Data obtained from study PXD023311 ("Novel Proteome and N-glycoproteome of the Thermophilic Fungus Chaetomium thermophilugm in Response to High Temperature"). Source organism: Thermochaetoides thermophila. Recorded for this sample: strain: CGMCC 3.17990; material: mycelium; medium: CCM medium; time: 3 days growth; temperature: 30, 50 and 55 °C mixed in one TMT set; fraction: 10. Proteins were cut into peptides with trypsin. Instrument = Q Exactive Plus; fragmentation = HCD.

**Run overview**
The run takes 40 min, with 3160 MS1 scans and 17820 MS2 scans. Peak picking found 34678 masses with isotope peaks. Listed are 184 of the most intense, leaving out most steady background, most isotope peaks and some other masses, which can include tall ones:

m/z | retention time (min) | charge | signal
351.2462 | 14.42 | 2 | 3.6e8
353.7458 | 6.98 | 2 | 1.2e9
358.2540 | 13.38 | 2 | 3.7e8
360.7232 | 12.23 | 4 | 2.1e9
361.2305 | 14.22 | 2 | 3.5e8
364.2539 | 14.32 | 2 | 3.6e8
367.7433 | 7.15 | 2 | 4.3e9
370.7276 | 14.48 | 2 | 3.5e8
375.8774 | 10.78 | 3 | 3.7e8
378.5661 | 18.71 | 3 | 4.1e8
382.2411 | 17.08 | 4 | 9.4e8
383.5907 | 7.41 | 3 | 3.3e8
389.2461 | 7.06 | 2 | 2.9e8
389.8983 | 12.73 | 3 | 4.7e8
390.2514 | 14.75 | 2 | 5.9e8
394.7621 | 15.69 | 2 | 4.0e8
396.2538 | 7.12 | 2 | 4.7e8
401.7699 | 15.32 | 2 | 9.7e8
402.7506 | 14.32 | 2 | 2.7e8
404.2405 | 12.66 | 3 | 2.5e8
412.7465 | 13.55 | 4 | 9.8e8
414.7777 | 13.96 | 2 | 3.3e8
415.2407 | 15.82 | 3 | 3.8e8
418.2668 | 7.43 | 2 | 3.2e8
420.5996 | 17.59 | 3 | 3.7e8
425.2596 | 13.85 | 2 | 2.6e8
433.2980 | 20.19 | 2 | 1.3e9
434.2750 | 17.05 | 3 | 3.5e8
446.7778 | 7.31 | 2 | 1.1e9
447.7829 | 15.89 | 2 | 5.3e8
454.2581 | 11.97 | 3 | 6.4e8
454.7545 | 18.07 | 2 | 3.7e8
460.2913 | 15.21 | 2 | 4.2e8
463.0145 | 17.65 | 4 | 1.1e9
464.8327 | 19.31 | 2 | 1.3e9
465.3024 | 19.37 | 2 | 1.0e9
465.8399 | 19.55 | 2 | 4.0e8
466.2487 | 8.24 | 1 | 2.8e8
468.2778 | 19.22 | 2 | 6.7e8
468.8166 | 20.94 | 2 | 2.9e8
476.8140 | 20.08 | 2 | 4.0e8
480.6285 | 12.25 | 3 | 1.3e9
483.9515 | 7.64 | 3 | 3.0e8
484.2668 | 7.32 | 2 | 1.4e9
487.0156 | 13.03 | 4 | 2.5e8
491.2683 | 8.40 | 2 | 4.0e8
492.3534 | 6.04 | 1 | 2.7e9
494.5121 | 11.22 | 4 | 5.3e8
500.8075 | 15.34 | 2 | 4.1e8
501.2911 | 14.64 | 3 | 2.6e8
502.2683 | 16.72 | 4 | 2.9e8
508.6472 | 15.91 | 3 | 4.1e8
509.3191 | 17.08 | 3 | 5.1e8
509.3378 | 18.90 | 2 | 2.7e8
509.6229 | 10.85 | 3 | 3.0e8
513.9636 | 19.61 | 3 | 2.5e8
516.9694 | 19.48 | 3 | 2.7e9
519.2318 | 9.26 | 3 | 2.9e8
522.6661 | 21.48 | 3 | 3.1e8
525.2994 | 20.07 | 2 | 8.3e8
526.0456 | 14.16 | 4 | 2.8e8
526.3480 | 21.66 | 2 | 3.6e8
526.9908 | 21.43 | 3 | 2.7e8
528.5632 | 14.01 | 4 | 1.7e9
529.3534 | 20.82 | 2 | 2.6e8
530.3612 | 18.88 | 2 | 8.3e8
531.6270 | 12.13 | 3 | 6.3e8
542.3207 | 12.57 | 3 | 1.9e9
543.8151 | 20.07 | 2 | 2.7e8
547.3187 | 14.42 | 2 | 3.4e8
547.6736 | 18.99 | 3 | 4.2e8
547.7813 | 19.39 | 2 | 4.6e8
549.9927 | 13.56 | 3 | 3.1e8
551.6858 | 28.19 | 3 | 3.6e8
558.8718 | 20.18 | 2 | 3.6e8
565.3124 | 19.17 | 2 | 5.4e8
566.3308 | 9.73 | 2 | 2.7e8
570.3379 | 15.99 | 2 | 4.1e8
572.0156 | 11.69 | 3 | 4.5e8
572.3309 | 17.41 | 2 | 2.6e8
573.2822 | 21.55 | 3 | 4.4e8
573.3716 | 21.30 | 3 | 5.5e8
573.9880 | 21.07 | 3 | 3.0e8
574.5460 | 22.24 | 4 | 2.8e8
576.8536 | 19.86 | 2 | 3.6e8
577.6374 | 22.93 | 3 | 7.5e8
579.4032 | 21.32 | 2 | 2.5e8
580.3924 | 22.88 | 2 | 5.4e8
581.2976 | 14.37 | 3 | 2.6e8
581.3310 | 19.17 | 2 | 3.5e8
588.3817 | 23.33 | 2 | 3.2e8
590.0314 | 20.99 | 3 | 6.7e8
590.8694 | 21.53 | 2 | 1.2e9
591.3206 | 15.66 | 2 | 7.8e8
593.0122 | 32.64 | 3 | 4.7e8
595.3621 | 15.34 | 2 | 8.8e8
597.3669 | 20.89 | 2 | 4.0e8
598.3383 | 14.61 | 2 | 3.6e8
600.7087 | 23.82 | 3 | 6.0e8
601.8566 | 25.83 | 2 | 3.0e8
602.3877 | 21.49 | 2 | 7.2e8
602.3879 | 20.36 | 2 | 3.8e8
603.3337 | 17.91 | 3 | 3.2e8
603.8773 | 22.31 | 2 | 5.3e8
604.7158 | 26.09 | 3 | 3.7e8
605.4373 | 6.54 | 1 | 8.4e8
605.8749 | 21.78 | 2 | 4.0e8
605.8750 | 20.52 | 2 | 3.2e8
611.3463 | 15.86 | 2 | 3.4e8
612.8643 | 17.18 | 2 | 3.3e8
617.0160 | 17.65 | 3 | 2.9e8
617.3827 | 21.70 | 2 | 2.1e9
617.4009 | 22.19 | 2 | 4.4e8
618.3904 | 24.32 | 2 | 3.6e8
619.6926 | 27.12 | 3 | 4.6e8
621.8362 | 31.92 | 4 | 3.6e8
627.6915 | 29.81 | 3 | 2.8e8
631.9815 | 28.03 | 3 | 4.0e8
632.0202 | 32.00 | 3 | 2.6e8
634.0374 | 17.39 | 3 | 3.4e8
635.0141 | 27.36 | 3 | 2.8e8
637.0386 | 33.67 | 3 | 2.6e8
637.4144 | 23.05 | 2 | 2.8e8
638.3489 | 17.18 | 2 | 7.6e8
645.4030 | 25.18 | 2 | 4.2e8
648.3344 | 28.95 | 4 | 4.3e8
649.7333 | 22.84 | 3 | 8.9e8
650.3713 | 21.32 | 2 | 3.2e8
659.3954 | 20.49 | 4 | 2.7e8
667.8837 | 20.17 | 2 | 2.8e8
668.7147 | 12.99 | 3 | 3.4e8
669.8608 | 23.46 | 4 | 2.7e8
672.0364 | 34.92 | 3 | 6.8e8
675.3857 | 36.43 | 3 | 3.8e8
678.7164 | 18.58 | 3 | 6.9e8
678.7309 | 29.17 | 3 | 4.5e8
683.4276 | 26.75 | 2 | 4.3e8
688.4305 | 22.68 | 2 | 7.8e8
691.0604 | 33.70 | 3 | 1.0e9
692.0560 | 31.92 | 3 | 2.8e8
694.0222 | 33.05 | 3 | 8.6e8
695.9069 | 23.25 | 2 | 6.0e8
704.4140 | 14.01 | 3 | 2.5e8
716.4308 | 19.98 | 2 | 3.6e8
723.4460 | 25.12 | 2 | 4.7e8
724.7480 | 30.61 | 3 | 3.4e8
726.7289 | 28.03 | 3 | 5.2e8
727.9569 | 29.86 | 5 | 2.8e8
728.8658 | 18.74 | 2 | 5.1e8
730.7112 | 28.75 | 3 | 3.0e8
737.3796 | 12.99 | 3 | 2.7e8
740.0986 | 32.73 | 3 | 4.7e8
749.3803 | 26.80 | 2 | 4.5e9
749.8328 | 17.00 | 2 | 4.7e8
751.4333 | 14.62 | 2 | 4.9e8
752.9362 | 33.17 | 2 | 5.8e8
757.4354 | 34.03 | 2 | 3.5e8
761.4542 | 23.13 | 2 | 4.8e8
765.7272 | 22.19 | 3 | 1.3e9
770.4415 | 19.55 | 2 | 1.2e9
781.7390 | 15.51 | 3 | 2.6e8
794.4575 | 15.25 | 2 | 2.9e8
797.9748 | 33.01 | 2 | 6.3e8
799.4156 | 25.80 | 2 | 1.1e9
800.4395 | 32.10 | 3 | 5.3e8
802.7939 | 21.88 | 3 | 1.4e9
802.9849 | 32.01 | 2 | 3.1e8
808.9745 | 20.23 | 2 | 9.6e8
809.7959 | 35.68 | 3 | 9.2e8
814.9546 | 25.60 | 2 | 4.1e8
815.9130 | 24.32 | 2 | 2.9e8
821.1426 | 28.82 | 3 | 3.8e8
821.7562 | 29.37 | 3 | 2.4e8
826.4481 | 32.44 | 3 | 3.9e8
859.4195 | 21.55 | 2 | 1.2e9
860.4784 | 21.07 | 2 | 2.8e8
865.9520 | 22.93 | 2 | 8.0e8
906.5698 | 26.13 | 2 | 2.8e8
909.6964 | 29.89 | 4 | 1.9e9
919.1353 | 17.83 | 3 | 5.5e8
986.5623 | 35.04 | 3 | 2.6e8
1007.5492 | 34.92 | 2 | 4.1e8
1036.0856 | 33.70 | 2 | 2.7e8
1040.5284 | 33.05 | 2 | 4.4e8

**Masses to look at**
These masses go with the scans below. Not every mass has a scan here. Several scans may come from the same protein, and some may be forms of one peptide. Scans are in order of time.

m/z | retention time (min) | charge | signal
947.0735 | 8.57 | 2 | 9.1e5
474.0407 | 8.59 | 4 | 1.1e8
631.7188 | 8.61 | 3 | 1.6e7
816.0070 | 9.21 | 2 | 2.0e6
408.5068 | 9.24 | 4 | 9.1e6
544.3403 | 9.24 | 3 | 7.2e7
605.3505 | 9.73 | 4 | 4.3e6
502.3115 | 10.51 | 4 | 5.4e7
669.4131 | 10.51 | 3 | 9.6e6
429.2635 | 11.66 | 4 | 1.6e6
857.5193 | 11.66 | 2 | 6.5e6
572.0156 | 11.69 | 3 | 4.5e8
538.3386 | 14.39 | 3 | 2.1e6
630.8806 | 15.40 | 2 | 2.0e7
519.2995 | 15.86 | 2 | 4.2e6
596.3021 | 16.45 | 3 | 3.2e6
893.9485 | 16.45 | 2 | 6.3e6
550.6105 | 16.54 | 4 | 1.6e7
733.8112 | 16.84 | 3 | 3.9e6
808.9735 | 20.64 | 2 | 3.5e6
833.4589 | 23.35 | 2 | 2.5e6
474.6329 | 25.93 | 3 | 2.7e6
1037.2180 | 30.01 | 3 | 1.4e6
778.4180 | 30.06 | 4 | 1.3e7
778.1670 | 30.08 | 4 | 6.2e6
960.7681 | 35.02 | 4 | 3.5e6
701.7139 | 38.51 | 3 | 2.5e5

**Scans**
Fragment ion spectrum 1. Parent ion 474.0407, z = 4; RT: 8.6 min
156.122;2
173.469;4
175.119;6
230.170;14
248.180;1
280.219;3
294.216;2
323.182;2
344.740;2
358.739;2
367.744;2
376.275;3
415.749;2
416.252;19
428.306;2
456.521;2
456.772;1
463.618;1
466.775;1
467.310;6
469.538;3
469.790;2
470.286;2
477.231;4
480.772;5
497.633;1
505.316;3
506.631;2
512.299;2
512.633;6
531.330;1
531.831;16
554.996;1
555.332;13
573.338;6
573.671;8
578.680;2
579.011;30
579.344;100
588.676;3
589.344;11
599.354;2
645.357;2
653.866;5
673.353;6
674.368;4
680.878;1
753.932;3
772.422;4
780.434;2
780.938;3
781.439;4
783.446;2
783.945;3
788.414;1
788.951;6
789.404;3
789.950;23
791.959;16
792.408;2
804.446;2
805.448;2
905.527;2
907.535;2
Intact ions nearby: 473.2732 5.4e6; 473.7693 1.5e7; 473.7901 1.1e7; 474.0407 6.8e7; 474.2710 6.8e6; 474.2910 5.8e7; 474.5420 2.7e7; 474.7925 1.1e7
Peak labels: 416.252 = b3++, 531.831 = y5++, 230.170 = cleaved tag, 589.344 = y6++, 467.310 = y4++, 480.772 = b4++, 653.866 = y7++, 376.275 = y1, 469.538 = parent-H2O++++, 505.316 = y2, 469.790 = parent-H2O++++ iso1, 294.216 = b1++, 358.739 = b2++, 645.357 = y7-NH3++, 506.631 = b7+++, 463.618 = b6+++
ID: (tmt)-K(tmt)EDEAK(tmt)EK(tmt)
Match confidence: confident

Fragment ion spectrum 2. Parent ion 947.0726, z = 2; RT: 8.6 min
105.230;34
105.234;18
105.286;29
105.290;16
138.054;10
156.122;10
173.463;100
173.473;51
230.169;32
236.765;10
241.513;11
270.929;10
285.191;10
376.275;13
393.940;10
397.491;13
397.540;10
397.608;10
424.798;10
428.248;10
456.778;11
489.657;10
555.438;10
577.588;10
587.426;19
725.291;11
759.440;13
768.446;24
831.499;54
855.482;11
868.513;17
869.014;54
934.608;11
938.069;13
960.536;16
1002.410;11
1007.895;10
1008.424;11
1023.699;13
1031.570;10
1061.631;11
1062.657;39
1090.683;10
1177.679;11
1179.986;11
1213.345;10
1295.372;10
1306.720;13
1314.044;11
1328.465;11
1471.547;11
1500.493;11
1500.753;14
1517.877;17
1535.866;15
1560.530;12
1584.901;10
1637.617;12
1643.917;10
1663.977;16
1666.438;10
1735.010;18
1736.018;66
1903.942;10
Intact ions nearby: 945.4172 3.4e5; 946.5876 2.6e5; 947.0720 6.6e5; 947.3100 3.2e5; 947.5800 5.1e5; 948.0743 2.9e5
Peak labels: 831.499 = b3, 1062.657 = y5, 230.169 = cleaved tag, 587.426 = b1, 1517.877 = b7, 960.536 = b4, 938.069 = parent-H2O++, 1306.720 = y7, 759.440 = b7++, 376.275 = y1, 1177.679 = y6, 1031.570 = b5
ID: (tmt)-K(tmt)EDEAK(tmt)EK(tmt)
Match confidence: confident

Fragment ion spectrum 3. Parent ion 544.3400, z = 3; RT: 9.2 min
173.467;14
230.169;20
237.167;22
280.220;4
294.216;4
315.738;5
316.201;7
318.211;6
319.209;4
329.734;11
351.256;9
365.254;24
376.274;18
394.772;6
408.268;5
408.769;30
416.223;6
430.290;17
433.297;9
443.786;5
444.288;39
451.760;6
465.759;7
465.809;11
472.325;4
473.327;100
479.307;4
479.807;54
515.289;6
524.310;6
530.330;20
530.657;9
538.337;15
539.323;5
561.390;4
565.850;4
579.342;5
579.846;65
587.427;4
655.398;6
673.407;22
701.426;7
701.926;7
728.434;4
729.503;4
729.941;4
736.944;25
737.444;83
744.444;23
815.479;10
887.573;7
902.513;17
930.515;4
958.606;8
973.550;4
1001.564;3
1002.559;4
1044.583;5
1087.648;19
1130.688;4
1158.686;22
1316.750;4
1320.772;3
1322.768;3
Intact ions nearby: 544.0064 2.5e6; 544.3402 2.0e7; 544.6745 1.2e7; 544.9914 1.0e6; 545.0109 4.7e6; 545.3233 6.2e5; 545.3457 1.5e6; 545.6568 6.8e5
Peak labels: 473.327 = y2, 579.846 = b8++, 479.807 = b6++, 444.288 = b5++, 408.769 = b4++, 365.254 = b3++, 744.444 = y5, 673.407 = y4, 1158.686 = b8, 237.167 = y2++, 230.169 = cleaved tag, 1087.648 = b7, 376.274 = y1, 902.513 = y7, 538.337 = parent-H2O+++, 329.734 = b2++, 815.479 = y6, 958.606 = b6, 887.573 = b5, 451.760 = y7++, 655.398 = y4-H2O, 1044.583 = y9, 294.216 = b1++, 729.503 = b3, 973.550 = y8, 587.427 = b1, 1130.688 = a8
ID: (tmt)-K(tmt)AASAAEAPK(tmt)
Match confidence: confident

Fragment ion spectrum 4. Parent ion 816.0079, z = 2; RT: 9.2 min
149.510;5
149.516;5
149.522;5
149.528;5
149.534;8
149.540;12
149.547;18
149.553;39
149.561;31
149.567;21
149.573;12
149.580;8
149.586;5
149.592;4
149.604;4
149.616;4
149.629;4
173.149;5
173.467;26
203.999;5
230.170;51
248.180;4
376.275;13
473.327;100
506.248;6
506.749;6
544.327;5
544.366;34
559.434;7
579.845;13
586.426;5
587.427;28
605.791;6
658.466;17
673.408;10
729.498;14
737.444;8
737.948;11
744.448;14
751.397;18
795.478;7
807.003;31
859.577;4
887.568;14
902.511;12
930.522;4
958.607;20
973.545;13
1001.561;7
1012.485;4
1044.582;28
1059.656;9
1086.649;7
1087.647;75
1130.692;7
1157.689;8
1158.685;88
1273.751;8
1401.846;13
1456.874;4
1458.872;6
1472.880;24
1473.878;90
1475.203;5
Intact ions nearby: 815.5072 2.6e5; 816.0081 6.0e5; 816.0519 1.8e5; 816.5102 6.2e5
Same neutral mass as scan 3, in a different charge state and at about the same time. Shared peaks include scan 3's b8++, y1, y2, y4, y5, y7, y8 and y9.
Peak labels: 473.327 = y2, 1158.685 = b8, 1087.647 = b7, 230.170 = cleaved tag, 544.366 = y3, 807.003 = parent-H2O++, 587.427 = b1, 1044.582 = y9, 958.607 = b6, 658.466 = b2, 744.448 = y5, 887.568 = b5, 729.498 = b3, 579.845 = b8++, 376.275 = y1, 973.545 = y8, 902.511 = y7, 673.408 = y4, 1059.656 = a7, 1130.692 = a8, 559.434 = a1, 544.327 = b7++, 859.577 = a5
ID: (tmt)-K(tmt)AASAAEAPK(tmt)
Match confidence: confident

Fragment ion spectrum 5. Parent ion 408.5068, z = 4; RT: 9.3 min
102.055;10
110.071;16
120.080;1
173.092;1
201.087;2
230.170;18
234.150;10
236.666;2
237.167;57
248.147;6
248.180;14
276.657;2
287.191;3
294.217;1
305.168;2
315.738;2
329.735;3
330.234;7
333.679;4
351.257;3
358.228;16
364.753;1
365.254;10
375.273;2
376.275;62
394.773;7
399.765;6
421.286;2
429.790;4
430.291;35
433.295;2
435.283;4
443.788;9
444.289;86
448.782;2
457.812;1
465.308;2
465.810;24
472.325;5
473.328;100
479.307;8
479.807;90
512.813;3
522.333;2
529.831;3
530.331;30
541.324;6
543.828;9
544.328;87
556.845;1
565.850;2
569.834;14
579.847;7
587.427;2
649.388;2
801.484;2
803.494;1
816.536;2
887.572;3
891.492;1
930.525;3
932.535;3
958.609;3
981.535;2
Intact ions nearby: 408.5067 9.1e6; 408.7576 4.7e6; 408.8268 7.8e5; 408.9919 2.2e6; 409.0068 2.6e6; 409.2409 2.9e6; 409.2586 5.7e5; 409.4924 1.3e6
Same neutral mass as scan 3, at another charge and at about the same time. Shared peaks include that scan's b5, b5++, b6, b6++, b8++, y1, y2 and y2++.
Peak labels: 473.328 = y2, 479.807 = b6++, 544.328 = b7++, 444.289 = b5++, 376.275 = y1, 237.167 = y2++, 230.170 = cleaved tag, 365.254 = b3++, 102.055 = immonium E, 579.847 = b8++, 399.765 = b4-H2O++, 435.283 = b5-H2O++, 329.735 = b2++, 887.572 = b5, 958.609 = b6, 201.087 = int AE, 816.536 = b4, 587.427 = b1, 173.092 = int AE-CO, 294.217 = b1++
ID: (tmt)-K(tmt)AASAAEAPK(tmt)
Match confidence: confident

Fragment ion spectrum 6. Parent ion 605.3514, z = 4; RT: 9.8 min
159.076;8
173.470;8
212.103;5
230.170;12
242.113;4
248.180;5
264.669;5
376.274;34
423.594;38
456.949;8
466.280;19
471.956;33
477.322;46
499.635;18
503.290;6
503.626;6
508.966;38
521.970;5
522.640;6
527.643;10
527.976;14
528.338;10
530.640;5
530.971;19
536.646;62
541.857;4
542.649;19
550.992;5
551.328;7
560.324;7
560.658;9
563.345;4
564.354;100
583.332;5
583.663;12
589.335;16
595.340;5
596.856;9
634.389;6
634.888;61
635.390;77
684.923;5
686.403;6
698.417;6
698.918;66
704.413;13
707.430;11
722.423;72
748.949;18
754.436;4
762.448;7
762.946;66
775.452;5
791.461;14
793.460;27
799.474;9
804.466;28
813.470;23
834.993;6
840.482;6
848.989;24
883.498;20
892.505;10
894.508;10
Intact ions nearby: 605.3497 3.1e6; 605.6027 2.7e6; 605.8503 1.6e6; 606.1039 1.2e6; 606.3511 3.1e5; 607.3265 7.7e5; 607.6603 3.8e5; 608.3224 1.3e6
Peak labels: 564.354 = y3, 635.390 = y4, 722.423 = y5, 762.946 = b9++, 698.918 = b8++, 634.888 = b7++, 477.322 = y2, 508.966 = b9+++, 423.594 = b7+++, 376.274 = y1, 804.466 = b10-H2O++, 793.460 = y6, 848.989 = b11++, 813.470 = b10++, 883.498 = b12-H2O++, 542.649 = b10+++, 466.280 = b8+++, 704.413 = y5-H2O, 230.170 = cleaved tag, 894.508 = y7, 892.505 = b12++, 159.076 = int AS, 840.482 = b11-NH3++, 775.452 = y6-H2O, 595.340 = b12+++, 541.857 = b5++, 754.436 = b9-NH3++
ID: (tmt)-K(tmt)RPLEADQQTASASTK(tmt)
Match confidence: confident

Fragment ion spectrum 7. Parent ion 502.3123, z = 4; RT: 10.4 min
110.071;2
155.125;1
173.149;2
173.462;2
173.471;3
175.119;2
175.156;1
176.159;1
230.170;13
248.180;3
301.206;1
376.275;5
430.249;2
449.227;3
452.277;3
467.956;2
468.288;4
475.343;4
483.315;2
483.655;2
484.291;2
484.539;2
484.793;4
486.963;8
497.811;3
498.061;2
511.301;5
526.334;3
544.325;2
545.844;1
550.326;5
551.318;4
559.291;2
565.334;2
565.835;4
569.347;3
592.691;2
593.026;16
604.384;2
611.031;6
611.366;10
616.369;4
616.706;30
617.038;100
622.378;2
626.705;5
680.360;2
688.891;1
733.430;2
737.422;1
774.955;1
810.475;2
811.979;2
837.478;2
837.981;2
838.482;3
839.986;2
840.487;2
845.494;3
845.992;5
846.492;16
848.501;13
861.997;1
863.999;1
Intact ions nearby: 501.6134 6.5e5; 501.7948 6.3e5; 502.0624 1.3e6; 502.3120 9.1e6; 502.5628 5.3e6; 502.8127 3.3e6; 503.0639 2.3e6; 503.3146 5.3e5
Peak labels: 230.170 = cleaved tag, 511.301 = b7+++, 376.275 = y1, 475.343 = y2, 468.288 = b6+++, 526.334 = y7+++, 497.811 = parent-H2O++++, 569.347 = y8+++, 430.249 = b2, 604.384 = y3, 483.315 = y6+++, 559.291 = b3, 498.061 = parent-H2O++++ iso1, 544.325 = b8+++, 733.430 = y4, 545.844 = y5++, 301.206 = b1
ID: (tmt)-AEEK(tmt)K(tmt)EEVK(tmt)
Match confidence: fairly confident

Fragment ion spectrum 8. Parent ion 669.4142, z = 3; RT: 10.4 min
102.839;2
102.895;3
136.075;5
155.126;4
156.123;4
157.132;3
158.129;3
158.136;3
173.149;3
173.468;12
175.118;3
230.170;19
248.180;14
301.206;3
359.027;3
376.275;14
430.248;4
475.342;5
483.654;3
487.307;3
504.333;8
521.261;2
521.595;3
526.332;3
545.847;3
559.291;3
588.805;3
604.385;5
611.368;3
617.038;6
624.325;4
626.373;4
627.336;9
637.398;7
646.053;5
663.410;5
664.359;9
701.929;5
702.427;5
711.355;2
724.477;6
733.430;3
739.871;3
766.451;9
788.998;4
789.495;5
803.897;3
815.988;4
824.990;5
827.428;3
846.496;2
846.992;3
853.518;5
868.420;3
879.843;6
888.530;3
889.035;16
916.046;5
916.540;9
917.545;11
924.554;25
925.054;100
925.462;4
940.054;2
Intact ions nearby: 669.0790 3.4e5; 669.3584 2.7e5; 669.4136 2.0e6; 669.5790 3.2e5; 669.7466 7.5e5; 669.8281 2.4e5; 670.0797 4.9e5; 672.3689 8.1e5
The same neutral mass as scan 7, at another charge and at about the same time. The peaks in common include scan 7's b2, b3, y1, y2, y3, y4, y5++ and y7+++.
Peak labels: 230.170 = cleaved tag, 376.275 = y1, 916.540 = b4, 766.451 = b7++, 637.398 = b5++, 724.477 = y6++, 702.427 = b6++ iso1, 853.518 = y8++, 475.342 = y2, 663.410 = parent-H2O+++, 701.929 = b6++, 604.385 = y3, 789.495 = y7++ iso1, 815.988 = b8++, 788.998 = y7++, 430.248 = b2, 733.430 = y4, 301.206 = b1, 559.291 = b3, 526.332 = y7+++, 545.847 = y5++
ID: (tmt)-AEEK(tmt)K(tmt)EEVK(tmt)
Match confidence: confident

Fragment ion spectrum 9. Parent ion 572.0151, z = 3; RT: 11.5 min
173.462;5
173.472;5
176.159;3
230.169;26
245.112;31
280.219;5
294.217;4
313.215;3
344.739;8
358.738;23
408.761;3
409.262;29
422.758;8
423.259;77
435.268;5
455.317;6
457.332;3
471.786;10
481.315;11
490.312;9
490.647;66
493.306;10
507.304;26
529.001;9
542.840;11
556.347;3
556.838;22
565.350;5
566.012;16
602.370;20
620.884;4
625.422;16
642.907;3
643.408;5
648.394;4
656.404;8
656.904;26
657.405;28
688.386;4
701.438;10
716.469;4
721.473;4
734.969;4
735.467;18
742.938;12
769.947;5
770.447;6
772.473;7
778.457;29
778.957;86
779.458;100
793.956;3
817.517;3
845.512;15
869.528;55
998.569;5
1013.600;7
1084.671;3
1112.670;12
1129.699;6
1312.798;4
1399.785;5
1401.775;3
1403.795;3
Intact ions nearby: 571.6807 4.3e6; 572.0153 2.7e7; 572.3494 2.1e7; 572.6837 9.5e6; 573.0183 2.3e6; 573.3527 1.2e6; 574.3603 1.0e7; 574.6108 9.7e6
Peak labels: 423.259 = b3++, 869.528 = y6, 245.112 = y2, 230.169 = cleaved tag, 507.304 = b5++, 358.738 = b2++, 556.838 = b6++, 602.370 = y3, 735.467 = b7++, 625.422 = int PAVK(tmt), 566.012 = parent-H2O+++, 845.512 = b3, 1112.670 = b6, 471.786 = b4++, 701.438 = y4, 1013.600 = b5, 772.473 = y5, 435.268 = y6++, 998.569 = y7, 294.217 = b1++, 716.469 = b2, 1084.671 = a6, 817.517 = a3
ID: (tmt)-K(tmt)EEPAVK(tmt)PE
Match confidence: confident

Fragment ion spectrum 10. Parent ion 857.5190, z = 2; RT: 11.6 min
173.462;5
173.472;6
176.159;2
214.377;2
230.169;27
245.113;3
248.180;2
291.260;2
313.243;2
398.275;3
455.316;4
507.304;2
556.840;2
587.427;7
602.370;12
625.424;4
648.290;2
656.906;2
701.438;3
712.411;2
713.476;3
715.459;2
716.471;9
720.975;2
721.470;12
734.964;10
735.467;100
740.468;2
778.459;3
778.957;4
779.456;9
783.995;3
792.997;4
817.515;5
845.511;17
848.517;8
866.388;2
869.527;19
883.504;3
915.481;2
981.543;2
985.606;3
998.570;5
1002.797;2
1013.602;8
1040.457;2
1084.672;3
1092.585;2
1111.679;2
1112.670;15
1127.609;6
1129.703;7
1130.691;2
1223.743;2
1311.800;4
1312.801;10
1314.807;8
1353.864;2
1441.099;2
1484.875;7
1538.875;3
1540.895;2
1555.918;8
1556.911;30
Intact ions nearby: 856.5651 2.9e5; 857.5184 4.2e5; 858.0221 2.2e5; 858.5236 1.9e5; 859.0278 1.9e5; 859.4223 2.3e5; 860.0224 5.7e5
Same neutral mass as scan 9, at another charge and at about the same time. The peaks in common include scan 9's b6, b6++, b7++, y2, y3, y4, y6 and y7.
Peak labels: 735.467 = b7++, 230.169 = cleaved tag, 869.527 = y6, 845.511 = b3, 1112.670 = b6, 602.370 = y3, 716.471 = b2, 848.517 = parent-H2O++, 1013.602 = b5, 587.427 = b1, 1127.609 = y8, 998.570 = y7, 817.515 = a3, 455.316 = int K(tmt)P, 625.424 = int PAVK(tmt), 1084.672 = a6, 985.606 = a5, 245.113 = y2, 783.995 = b8++, 701.438 = y4, 507.304 = b5++, 556.840 = b6++, 981.543 = y7-NH3
ID: (tmt)-K(tmt)EEPAVK(tmt)PE
Match confidence: confident

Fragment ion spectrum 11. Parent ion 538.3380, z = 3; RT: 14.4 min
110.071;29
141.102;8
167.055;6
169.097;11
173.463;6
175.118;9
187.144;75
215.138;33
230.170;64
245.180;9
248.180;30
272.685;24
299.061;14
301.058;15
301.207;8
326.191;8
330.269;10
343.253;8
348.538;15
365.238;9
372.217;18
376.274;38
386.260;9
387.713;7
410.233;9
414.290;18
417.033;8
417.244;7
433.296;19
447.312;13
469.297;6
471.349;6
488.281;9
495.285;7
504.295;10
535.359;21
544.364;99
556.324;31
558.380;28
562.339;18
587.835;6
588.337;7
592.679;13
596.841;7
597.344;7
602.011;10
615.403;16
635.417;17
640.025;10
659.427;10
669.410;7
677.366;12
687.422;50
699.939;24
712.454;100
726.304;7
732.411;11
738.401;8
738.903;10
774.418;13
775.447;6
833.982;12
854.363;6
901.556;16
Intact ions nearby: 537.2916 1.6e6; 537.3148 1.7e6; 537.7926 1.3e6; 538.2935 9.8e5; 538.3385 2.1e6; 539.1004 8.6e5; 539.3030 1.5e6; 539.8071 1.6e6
Peak labels: 712.454 = y5, 544.364 = y3, 187.144 = a2, 230.170 = cleaved tag, 687.422 = int ESLK(tmt), 376.274 = y1, 215.138 = b2, 558.380 = int SLK(tmt), 699.939 = y9++, 272.685 = y3++, 535.359 = y6++, 635.417 = y8++, 615.403 = y4, 901.556 = b6, 447.312 = y2, 169.097 = int PA, 141.102 = int PA-CO, 471.349 = int LK(tmt)
ID: TLESLK(tmt)PAPAK(tmt)
Match confidence: confident

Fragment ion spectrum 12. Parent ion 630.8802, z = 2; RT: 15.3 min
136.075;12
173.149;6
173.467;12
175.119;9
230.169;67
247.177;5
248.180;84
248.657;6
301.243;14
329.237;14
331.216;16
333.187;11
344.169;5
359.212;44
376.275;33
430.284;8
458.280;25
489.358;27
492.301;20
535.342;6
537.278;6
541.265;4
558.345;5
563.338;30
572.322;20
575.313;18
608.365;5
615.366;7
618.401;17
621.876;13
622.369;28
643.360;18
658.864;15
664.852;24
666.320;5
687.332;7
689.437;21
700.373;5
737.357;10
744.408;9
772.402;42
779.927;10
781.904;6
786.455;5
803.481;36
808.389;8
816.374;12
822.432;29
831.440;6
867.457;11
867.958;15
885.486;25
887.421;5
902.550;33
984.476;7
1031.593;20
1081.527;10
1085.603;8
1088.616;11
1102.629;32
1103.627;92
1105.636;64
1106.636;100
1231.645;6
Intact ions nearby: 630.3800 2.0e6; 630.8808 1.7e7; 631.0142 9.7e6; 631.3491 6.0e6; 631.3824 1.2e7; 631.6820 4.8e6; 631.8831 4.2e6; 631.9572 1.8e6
Peak labels: 230.169 = cleaved tag, 359.212 = b1, 772.402 = b5, 803.481 = y5, 376.275 = y1, 902.550 = y6, 622.369 = parent-NH3++, 489.358 = y2, 458.280 = b2, 885.486 = b6, 689.437 = y4, 572.322 = b3, 643.360 = b4, 618.401 = y3, 331.216 = a1, 621.876 = parent-H2O++, 744.408 = a5, 430.284 = a2, 615.366 = a4, 786.455 = y5-NH3
ID: (tmt)-EVNAELK(tmt)
Match confidence: confident

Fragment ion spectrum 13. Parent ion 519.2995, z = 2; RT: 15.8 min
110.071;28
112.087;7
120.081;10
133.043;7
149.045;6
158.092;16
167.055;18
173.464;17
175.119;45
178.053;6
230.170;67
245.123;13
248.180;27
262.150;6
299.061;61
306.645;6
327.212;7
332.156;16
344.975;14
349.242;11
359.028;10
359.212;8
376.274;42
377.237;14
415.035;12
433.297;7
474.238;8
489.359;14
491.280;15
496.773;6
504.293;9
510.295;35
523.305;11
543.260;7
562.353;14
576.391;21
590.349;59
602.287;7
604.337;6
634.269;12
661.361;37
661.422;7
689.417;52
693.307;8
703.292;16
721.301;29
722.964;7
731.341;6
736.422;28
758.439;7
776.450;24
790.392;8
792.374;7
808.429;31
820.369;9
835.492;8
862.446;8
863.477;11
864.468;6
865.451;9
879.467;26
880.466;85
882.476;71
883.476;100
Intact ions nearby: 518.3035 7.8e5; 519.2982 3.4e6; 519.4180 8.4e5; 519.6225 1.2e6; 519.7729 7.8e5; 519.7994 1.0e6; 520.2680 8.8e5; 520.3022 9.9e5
Peak labels: 230.170 = cleaved tag, 590.349 = b4, 689.417 = b5, 175.119 = y1, 661.361 = y7, 510.295 = parent-H2O++, 776.450 = b6, 332.156 = y3-NH3, 158.092 = y1-NH3, 491.280 = b3, 377.237 = b1, 562.353 = a4, 245.123 = y2-NH3, 863.477 = b7, 349.242 = a1, 120.081 = immonium F, 661.422 = a5, 758.439 = b6-H2O, 112.087 = immonium R-NH3, 604.337 = y6, 262.150 = y2
ID: (tmt)-FGGVVSSR
Match confidence: confident

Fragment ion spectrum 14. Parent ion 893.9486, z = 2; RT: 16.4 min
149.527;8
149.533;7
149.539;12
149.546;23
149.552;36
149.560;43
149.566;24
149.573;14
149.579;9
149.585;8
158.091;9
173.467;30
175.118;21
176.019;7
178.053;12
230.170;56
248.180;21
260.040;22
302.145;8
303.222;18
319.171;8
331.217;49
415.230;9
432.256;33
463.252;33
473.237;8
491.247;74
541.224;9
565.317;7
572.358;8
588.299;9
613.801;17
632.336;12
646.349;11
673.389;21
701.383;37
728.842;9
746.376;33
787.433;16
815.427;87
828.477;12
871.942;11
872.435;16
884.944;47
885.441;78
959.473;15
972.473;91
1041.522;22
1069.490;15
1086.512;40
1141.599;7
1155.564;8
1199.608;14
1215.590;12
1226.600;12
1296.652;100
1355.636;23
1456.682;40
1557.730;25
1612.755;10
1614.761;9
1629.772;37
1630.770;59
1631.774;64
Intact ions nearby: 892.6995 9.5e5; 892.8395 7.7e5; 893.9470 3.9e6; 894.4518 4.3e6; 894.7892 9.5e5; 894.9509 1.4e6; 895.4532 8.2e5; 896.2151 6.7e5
Peak labels: 1296.652 = y12, 972.473 = y9, 815.427 = b5, 885.441 = parent-NH3++, 491.247 = b2, 230.170 = cleaved tag, 331.217 = b1, 884.944 = parent-H2O++, 1086.512 = y10, 1456.682 = y13, 701.383 = b4, 746.376 = y7, 432.256 = y4, 463.252 = a2, 1355.636 = b10, 1041.522 = b7, 673.389 = a4, 175.118 = y1, 303.222 = a1, 787.433 = a5, 1069.490 = y10-NH3, 1199.608 = y11, 1226.600 = b9, 632.336 = y6, 588.299 = b3, 415.230 = y4-NH3, 541.224 = int PENAE, 728.842 = y13++, 158.091 = y1-NH3, 302.145 = y3-NH3, 319.171 = y3, 473.237 = b2-H2O, 1155.564 = b8
ID: (tmt)-TC(cam)PINPENAELGSR
Match confidence: confident

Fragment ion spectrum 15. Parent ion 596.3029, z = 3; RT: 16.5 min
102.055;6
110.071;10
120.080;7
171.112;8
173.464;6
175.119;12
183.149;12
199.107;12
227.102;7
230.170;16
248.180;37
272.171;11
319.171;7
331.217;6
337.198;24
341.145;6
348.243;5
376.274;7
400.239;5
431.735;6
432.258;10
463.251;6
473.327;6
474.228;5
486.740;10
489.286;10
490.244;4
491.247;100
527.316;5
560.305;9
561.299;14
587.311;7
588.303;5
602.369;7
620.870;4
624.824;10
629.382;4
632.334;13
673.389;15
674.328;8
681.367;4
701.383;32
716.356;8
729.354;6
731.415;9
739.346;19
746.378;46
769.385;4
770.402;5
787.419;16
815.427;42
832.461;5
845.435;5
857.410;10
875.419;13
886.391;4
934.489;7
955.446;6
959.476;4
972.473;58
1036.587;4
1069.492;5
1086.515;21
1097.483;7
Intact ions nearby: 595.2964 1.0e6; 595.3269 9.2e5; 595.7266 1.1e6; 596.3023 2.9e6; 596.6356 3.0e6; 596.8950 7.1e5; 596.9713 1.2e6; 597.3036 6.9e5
Same neutral mass as scan 14, in a different charge state and at about the same time. Shared peaks include that scan's b5, y1, y3, y4, y6, y7, y9 and y10.
Peak labels: 491.247 = b2, 972.473 = y9, 746.378 = y7, 815.427 = b5, 701.383 = b4, 1086.515 = y10, 230.170 = cleaved tag, 673.389 = a4, 561.299 = y5, 875.419 = y8, 632.334 = y6, 199.107 = int PE-CO, 175.119 = y1, 432.258 = y4, 486.740 = y9++, 857.410 = y8-H2O, 560.305 = a3, 171.112 = int LG, 227.102 = int PE, 319.171 = y3, 463.251 = a2, 331.217 = b1, 955.446 = y9-NH3, 102.055 = immonium E, 341.145 = int NPE, 729.354 = y7-NH3, 588.303 = b3, 1069.492 = y10-NH3
ID: (tmt)-TC(cam)PINPENAELGSR
Match confidence: confident

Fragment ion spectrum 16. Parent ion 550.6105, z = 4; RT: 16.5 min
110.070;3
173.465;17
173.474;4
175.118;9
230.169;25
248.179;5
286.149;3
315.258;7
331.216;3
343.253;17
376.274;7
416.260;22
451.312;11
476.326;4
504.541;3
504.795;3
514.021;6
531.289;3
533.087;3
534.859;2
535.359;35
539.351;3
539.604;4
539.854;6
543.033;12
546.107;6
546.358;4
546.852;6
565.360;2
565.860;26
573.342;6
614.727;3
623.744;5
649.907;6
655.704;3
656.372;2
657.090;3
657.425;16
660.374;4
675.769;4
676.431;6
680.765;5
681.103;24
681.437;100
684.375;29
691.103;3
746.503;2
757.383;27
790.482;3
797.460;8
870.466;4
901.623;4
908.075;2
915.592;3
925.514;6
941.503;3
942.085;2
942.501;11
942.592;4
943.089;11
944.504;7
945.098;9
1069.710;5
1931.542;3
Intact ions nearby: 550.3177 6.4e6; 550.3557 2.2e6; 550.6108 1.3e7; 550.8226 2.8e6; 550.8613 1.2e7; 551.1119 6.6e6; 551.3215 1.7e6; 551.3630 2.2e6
Peak labels: 535.359 = y6++, 565.860 = b6++, 230.169 = cleaved tag, 543.033 = y9+++, 451.312 = y4++, 376.274 = y1, 546.107 = parent-H2O++++, 514.021 = y8+++, 573.342 = b3, 649.907 = b8++, 623.744 = y11+++, 1069.710 = y6, 546.358 = parent-NH3++++, 901.623 = y4, 476.326 = y7+++, 660.374 = b4, 331.216 = b1
ID: (tmt)-TLESLK(tmt)PAPAK(tmt)K(tmt)
Match confidence: confident
Apparently also in the isolation window: (tmt)-LPEDIQR/2 at m/z 550.32, with 175.118 = y1, 416.260 = y3, 531.289 = y4, 684.375 = b4, 757.383 = y6, 797.460 = b5, 925.514 = b6

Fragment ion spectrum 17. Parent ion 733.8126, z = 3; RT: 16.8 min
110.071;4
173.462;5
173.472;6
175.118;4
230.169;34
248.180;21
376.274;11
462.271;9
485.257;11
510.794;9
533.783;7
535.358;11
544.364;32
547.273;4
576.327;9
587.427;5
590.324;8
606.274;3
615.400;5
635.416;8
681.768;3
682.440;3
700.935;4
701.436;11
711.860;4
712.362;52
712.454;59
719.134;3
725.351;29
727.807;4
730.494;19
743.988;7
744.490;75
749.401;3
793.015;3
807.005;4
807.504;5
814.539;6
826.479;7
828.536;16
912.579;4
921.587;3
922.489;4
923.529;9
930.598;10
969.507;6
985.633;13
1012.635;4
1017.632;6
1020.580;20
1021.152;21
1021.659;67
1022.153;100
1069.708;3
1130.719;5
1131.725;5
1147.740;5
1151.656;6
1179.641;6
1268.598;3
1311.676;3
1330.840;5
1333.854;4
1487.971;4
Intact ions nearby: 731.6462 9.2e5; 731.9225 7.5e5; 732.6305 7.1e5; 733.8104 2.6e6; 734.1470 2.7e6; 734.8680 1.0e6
Compared with scan 11, this peptide measures about 586.42 Da heavier. Shared peaks include that scan's y1, y3, y4, y5, y6++ and y8++. Shifted by that mass: scan 11's b6 to 1487.971 (b7 here).
Peak labels: 744.490 = b7++, 712.454 = y5, 230.169 = cleaved tag, 544.364 = y3, 828.536 = b9++, 535.358 = y6++, 376.274 = y1, 930.598 = b4, 635.416 = y8++, 1017.632 = b5, 587.427 = b1, 807.504 = y11++ iso1, 1131.725 = b6 iso1, 1130.719 = b6, 615.400 = y4, 1487.971 = b7, 727.807 = parent-H2O+++, 912.579 = b11++, 807.005 = y11++, 1069.708 = y6, 793.015 = b8++
ID: (tmt)-K(tmt)TLESLK(tmt)PAPAK(tmt)
Match confidence: confident

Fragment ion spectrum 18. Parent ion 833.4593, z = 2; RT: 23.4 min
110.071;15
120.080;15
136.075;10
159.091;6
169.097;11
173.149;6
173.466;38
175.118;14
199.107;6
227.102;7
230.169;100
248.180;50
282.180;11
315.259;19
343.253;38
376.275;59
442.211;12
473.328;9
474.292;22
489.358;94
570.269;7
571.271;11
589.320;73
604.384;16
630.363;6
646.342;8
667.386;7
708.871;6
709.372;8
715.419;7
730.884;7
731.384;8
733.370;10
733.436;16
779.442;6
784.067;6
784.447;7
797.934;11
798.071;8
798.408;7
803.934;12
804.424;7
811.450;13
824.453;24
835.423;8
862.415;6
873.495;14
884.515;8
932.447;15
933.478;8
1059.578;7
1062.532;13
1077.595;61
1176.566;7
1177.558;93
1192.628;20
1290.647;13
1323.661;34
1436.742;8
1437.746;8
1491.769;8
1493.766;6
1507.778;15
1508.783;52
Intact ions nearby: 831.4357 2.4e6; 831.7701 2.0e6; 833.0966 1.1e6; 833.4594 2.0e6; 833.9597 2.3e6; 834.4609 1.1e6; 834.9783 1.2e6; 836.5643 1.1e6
Peak labels: 230.169 = cleaved tag, 489.358 = y2, 1177.558 = b9, 589.320 = b3, 1077.595 = y8, 376.275 = y1, 343.253 = b1, 1323.661 = y10, 824.453 = parent-H2O++, 474.292 = b2, 1192.628 = y9, 315.259 = a1, 604.384 = y3, 1062.532 = b8, 1290.647 = b10, 733.370 = b5, 646.342 = b4, 715.419 = y4-H2O, 1059.578 = y8-H2O
ID: (tmt)-LMDGSTVEDIK(tmt)
Match confidence: confident

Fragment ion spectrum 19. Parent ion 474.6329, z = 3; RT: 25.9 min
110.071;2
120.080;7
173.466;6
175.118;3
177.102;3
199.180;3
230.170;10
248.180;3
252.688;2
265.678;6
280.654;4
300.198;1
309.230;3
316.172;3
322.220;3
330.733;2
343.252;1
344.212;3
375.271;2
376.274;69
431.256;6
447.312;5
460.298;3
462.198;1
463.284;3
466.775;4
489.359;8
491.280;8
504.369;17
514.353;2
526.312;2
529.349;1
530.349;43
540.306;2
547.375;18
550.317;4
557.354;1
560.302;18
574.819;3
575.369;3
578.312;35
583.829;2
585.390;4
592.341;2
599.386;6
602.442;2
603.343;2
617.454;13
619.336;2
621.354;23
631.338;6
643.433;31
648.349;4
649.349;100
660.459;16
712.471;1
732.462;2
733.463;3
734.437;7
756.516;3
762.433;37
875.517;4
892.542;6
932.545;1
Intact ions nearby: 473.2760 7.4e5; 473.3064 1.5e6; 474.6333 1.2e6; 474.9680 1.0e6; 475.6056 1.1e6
Peak labels: 376.274 = y1, 530.349 = y3-NH3 iso1, 762.433 = b5, 578.312 = b3, 560.302 = b3-H2O, 230.170 = cleaved tag, 489.359 = y2, 491.280 = b2, 734.437 = a5, 120.080 = immonium F, 875.517 = b6, 550.317 = a3, 344.212 = b1, 463.284 = a2, 932.545 = b7, 529.349 = y3-NH3
ID: (tmt)-NFSLALGIK(tmt) at M+1
Match confidence: tentative
Close rivals: (tmt)-NFSALLGIK(tmt) at M+1 (tentative)
Two adjacent residues could be the other way round.

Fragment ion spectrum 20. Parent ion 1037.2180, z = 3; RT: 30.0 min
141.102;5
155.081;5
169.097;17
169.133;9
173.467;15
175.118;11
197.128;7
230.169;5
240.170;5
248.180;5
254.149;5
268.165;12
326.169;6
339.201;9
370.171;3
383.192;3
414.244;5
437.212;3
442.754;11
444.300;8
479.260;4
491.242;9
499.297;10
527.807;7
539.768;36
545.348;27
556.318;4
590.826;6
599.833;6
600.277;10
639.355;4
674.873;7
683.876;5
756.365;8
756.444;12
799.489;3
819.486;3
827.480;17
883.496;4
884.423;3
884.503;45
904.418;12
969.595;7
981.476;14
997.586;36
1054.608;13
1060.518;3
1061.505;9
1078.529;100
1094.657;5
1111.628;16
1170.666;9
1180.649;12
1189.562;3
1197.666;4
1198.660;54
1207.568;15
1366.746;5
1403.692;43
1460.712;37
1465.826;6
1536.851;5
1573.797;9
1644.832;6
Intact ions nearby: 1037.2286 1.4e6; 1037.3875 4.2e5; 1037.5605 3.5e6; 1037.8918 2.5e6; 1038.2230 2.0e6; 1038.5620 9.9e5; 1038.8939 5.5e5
Peak labels: 1078.529 = y9, 1198.660 = b11, 884.503 = b7, 1403.692 = y12, 1460.712 = y13, 539.768 = y9++, 997.586 = b8, 545.348 = b3, 169.097 = int PA, 827.480 = b6, 1111.628 = b10, 1207.568 = y10, 981.476 = y8, 1054.608 = b9, 268.165 = int PAV, 756.444 = b5, 1180.649 = b11-H2O, 175.118 = y1, 600.277 = y4, 339.201 = int PAVA, 169.133 = int PV-CO, 1573.797 = y14, 491.242 = y8++, 1061.505 = y9-NH3, 1170.666 = a11, 756.365 = y6, 444.300 = b2, 197.128 = int PV, 969.595 = a8, 1644.832 = y15, 326.169 = int PVE, 1465.826 = b14, 230.169 = cleaved tag, 1366.746 = b13, 1536.851 = b15, 141.102 = int PA-CO, 155.081 = int GP, 254.149 = int GPV, 479.260 = int PPQGV, 1189.562 = y10-H2O, 383.192 = int GPVE, 437.212 = y3, 799.489 = a6, 1060.518 = y9-H2O, 884.423 = y7, 370.171 = y6-NH3++
ID: (tmt)-TITPNAGIGGSPAVALGPVEPPQGVYFDR
Match confidence: confident

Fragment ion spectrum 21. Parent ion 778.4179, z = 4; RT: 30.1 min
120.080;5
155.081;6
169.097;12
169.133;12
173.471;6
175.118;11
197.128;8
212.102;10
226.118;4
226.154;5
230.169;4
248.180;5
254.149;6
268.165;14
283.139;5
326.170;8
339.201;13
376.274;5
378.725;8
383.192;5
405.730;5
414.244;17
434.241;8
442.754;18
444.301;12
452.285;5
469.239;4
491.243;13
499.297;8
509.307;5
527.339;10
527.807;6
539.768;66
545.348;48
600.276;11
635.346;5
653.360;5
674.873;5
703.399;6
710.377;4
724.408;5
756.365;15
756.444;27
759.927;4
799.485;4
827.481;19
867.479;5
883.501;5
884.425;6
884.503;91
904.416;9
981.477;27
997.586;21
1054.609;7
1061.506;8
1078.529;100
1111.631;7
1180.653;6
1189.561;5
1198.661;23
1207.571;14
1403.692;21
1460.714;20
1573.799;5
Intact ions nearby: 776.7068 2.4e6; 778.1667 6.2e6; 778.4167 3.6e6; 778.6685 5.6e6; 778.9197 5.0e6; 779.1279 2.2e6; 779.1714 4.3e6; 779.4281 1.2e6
Peak labels: 1078.529 = y9, 884.503 = b7, 539.768 = y9++, 545.348 = b3, 756.444 = b5, 981.477 = y8, 1198.661 = b11, 997.586 = b8, 1403.692 = y12, 1460.714 = y13, 827.481 = b6, 756.365 = y6, 1207.571 = y10, 268.165 = int PAV, 339.201 = int PAVA, 491.243 = y8++, 169.133 = int PV-CO, 444.301 = b2, 169.097 = int PA, 600.276 = y4, 175.118 = y1, 212.102 = int PN, 527.339 = b3-H2O, 1061.506 = y9-NH3, 326.170 = int PVE, 197.128 = int PV, 1111.631 = b10, 1054.609 = b9, 254.149 = int GPV, 155.081 = int GP, 1180.653 = b11-H2O, 884.425 = y7, 867.479 = b7-NH3, 120.080 = immonium F, 509.307 = int PAVALG, 452.285 = int PAVAL, 283.139 = int PNA, 383.192 = int GPVE, 1573.799 = y14, 1189.561 = y10-H2O, 230.169 = cleaved tag, 799.485 = a6, 226.118 = int PQ
ID: (tmt)-TITPNAGIGGSPAVALGPVEPPQGVYFDR at M+1
Match confidence: confident

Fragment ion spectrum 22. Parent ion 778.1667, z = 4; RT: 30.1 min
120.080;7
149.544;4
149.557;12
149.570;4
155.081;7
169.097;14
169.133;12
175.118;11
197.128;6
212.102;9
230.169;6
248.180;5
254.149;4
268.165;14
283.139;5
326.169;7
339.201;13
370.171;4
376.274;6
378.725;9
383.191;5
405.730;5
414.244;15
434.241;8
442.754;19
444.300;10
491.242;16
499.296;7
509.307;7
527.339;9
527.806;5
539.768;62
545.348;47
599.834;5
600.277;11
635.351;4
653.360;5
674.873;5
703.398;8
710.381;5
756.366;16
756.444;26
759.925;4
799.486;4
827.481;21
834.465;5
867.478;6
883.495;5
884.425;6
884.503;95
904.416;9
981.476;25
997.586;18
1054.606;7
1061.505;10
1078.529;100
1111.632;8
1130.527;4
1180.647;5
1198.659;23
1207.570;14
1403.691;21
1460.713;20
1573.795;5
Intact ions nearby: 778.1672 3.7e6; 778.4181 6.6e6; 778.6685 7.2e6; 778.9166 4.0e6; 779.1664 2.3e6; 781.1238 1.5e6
The same neutral mass as scan 20, in a different charge state and at about the same time. The peaks in common include that scan's y8, y8++, y9, y9++, y10, y12, y13 and y14.
Peak labels: 1078.529 = y9, 884.503 = b7, 539.768 = y9++, 545.348 = b3, 756.444 = b5, 981.476 = y8, 1198.659 = b11, 1403.691 = y12, 827.481 = b6, 1460.713 = y13, 997.586 = b8, 756.366 = y6, 491.242 = y8++, 1207.570 = y10, 268.165 = int PAV, 169.097 = int PA, 339.201 = int PAVA, 169.133 = int PV-CO, 600.277 = y4, 175.118 = y1, 444.300 = b2, 1061.505 = y9-NH3, 527.339 = b3-H2O, 212.102 = int PN, 1111.632 = b10, 1054.606 = b9, 326.169 = int PVE, 509.307 = int PAVALG, 120.080 = immonium F, 155.081 = int GP, 197.128 = int PV, 884.425 = y7, 230.169 = cleaved tag, 867.478 = b7-NH3, 1180.647 = b11-H2O, 1573.795 = y14, 283.139 = int PNA, 383.191 = int GPVE, 799.486 = a6, 254.149 = int GPV, 370.171 = y6-NH3++
ID: (tmt)-TITPNAGIGGSPAVALGPVEPPQGVYFDR
Match confidence: confident

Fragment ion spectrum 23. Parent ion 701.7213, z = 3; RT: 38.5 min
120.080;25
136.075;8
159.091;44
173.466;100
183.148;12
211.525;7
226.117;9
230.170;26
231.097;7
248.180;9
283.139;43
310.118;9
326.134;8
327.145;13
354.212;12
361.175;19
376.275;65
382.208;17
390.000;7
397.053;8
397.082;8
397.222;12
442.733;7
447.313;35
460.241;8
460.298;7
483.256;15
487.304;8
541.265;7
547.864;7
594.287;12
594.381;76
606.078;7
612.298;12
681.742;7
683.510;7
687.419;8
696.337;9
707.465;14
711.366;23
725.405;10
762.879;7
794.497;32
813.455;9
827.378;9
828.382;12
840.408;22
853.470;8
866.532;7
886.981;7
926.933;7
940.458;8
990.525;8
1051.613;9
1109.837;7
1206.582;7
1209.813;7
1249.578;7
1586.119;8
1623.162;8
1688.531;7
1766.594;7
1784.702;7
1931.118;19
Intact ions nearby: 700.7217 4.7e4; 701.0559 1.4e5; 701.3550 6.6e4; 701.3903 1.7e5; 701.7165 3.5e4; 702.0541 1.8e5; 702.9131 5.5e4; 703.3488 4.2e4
Peak labels: no assignments
ID: no reliable match

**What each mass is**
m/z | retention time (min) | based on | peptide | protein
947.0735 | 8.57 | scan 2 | (tmt)-K(tmt)EDEAK(tmt)EK(tmt) | Meiotic expression up-regulated protein 6 PH domain-containing protein (G0SHV9)
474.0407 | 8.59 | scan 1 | (tmt)-K(tmt)EDEAK(tmt)EK(tmt) | Meiotic expression up-regulated protein 6 PH domain-containing protein (G0SHV9)
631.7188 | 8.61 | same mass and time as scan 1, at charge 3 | (tmt)-K(tmt)EDEAK(tmt)EK(tmt) | Meiotic expression up-regulated protein 6 PH domain-containing protein (G0SHV9)
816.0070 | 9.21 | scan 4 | (tmt)-K(tmt)AASAAEAPK(tmt) | Meiotic expression up-regulated protein 6 PH domain-containing protein (G0SHV9)
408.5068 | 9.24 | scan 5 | (tmt)-K(tmt)AASAAEAPK(tmt) | Meiotic expression up-regulated protein 6 PH domain-containing protein (G0SHV9)
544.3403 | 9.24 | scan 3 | (tmt)-K(tmt)AASAAEAPK(tmt) | Meiotic expression up-regulated protein 6 PH domain-containing protein (G0SHV9)
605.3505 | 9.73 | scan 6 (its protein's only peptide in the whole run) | (tmt)-K(tmt)RPLEADQQTASASTK(tmt) | Transcription initiation factor TFIID subunit 8 (G0S9U1) (rests on one peptide)
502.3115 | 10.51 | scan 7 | (tmt)-AEEK(tmt)K(tmt)EEVK(tmt) | Meiotic expression up-regulated protein 6 PH domain-containing protein (G0SHV9)
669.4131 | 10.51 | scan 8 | (tmt)-AEEK(tmt)K(tmt)EEVK(tmt) | Meiotic expression up-regulated protein 6 PH domain-containing protein (G0SHV9)
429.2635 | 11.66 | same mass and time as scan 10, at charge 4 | (tmt)-K(tmt)EEPAVK(tmt)PE | Meiotic expression up-regulated protein 6 PH domain-containing protein (G0SHV9)
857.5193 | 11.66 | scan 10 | (tmt)-K(tmt)EEPAVK(tmt)PE | Meiotic expression up-regulated protein 6 PH domain-containing protein (G0SHV9)
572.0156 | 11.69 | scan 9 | (tmt)-K(tmt)EEPAVK(tmt)PE | Meiotic expression up-regulated protein 6 PH domain-containing protein (G0SHV9)
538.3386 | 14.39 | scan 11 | TLESLK(tmt)PAPAK(tmt) | Meiotic expression up-regulated protein 6 PH domain-containing protein (G0SHV9)
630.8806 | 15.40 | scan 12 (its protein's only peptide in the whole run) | (tmt)-EVNAELK(tmt) | Peroxisomal membrane protein PEX14 (G0S8W7) (rests on one peptide)
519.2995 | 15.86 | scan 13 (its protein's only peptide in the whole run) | (tmt)-FGGVVSSR | Uncharacterized protein (G0SAQ0) (rests on one peptide)
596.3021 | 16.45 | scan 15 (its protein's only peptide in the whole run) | (tmt)-TC(cam)PINPENAELGSR | DNA-directed RNA polymerase subunit beta (G0S9E0) (rests on one peptide)
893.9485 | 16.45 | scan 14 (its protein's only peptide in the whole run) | (tmt)-TC(cam)PINPENAELGSR | DNA-directed RNA polymerase subunit beta (G0S9E0) (rests on one peptide)
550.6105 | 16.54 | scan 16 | (tmt)-TLESLK(tmt)PAPAK(tmt)K(tmt) | Meiotic expression up-regulated protein 6 PH domain-containing protein (G0SHV9)
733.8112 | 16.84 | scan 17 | (tmt)-K(tmt)TLESLK(tmt)PAPAK(tmt) | Meiotic expression up-regulated protein 6 PH domain-containing protein (G0SHV9)
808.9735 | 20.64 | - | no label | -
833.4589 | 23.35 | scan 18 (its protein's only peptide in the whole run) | (tmt)-LMDGSTVEDIK(tmt) | Lysyl-tRNA synthetase (G0SHW1) (rests on one peptide)
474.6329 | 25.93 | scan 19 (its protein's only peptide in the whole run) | (tmt)-NFSLALGIK(tmt) at M+1 (only a guess) | DNA-directed RNA polymerase subunit beta (G0S9E0), if the peptide is right (rests on one peptide)
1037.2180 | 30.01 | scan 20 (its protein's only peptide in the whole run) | (tmt)-TITPNAGIGGSPAVALGPVEPPQGVYFDR | KGD4 (rests on one peptide)
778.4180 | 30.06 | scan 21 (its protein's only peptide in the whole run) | (tmt)-TITPNAGIGGSPAVALGPVEPPQGVYFDR at M+1 | KGD4 (rests on one peptide)
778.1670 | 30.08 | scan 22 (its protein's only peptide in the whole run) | (tmt)-TITPNAGIGGSPAVALGPVEPPQGVYFDR | KGD4 (rests on one peptide)
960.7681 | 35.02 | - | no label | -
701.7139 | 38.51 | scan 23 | no label | -

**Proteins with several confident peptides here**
- Scans 1, 2, 3, 4, 5, 7, 8, 9, 10, 11, 16 and 17: 7 peptides of Meiotic expression up-regulated protein 6 PH domain-containing protein (CTHT_0073550, G0SHV9, Chaetomium thermophilum). These scans cover residues 216-228, 276-283, 368-376, 392-401 and 560-568 of its 578 residues.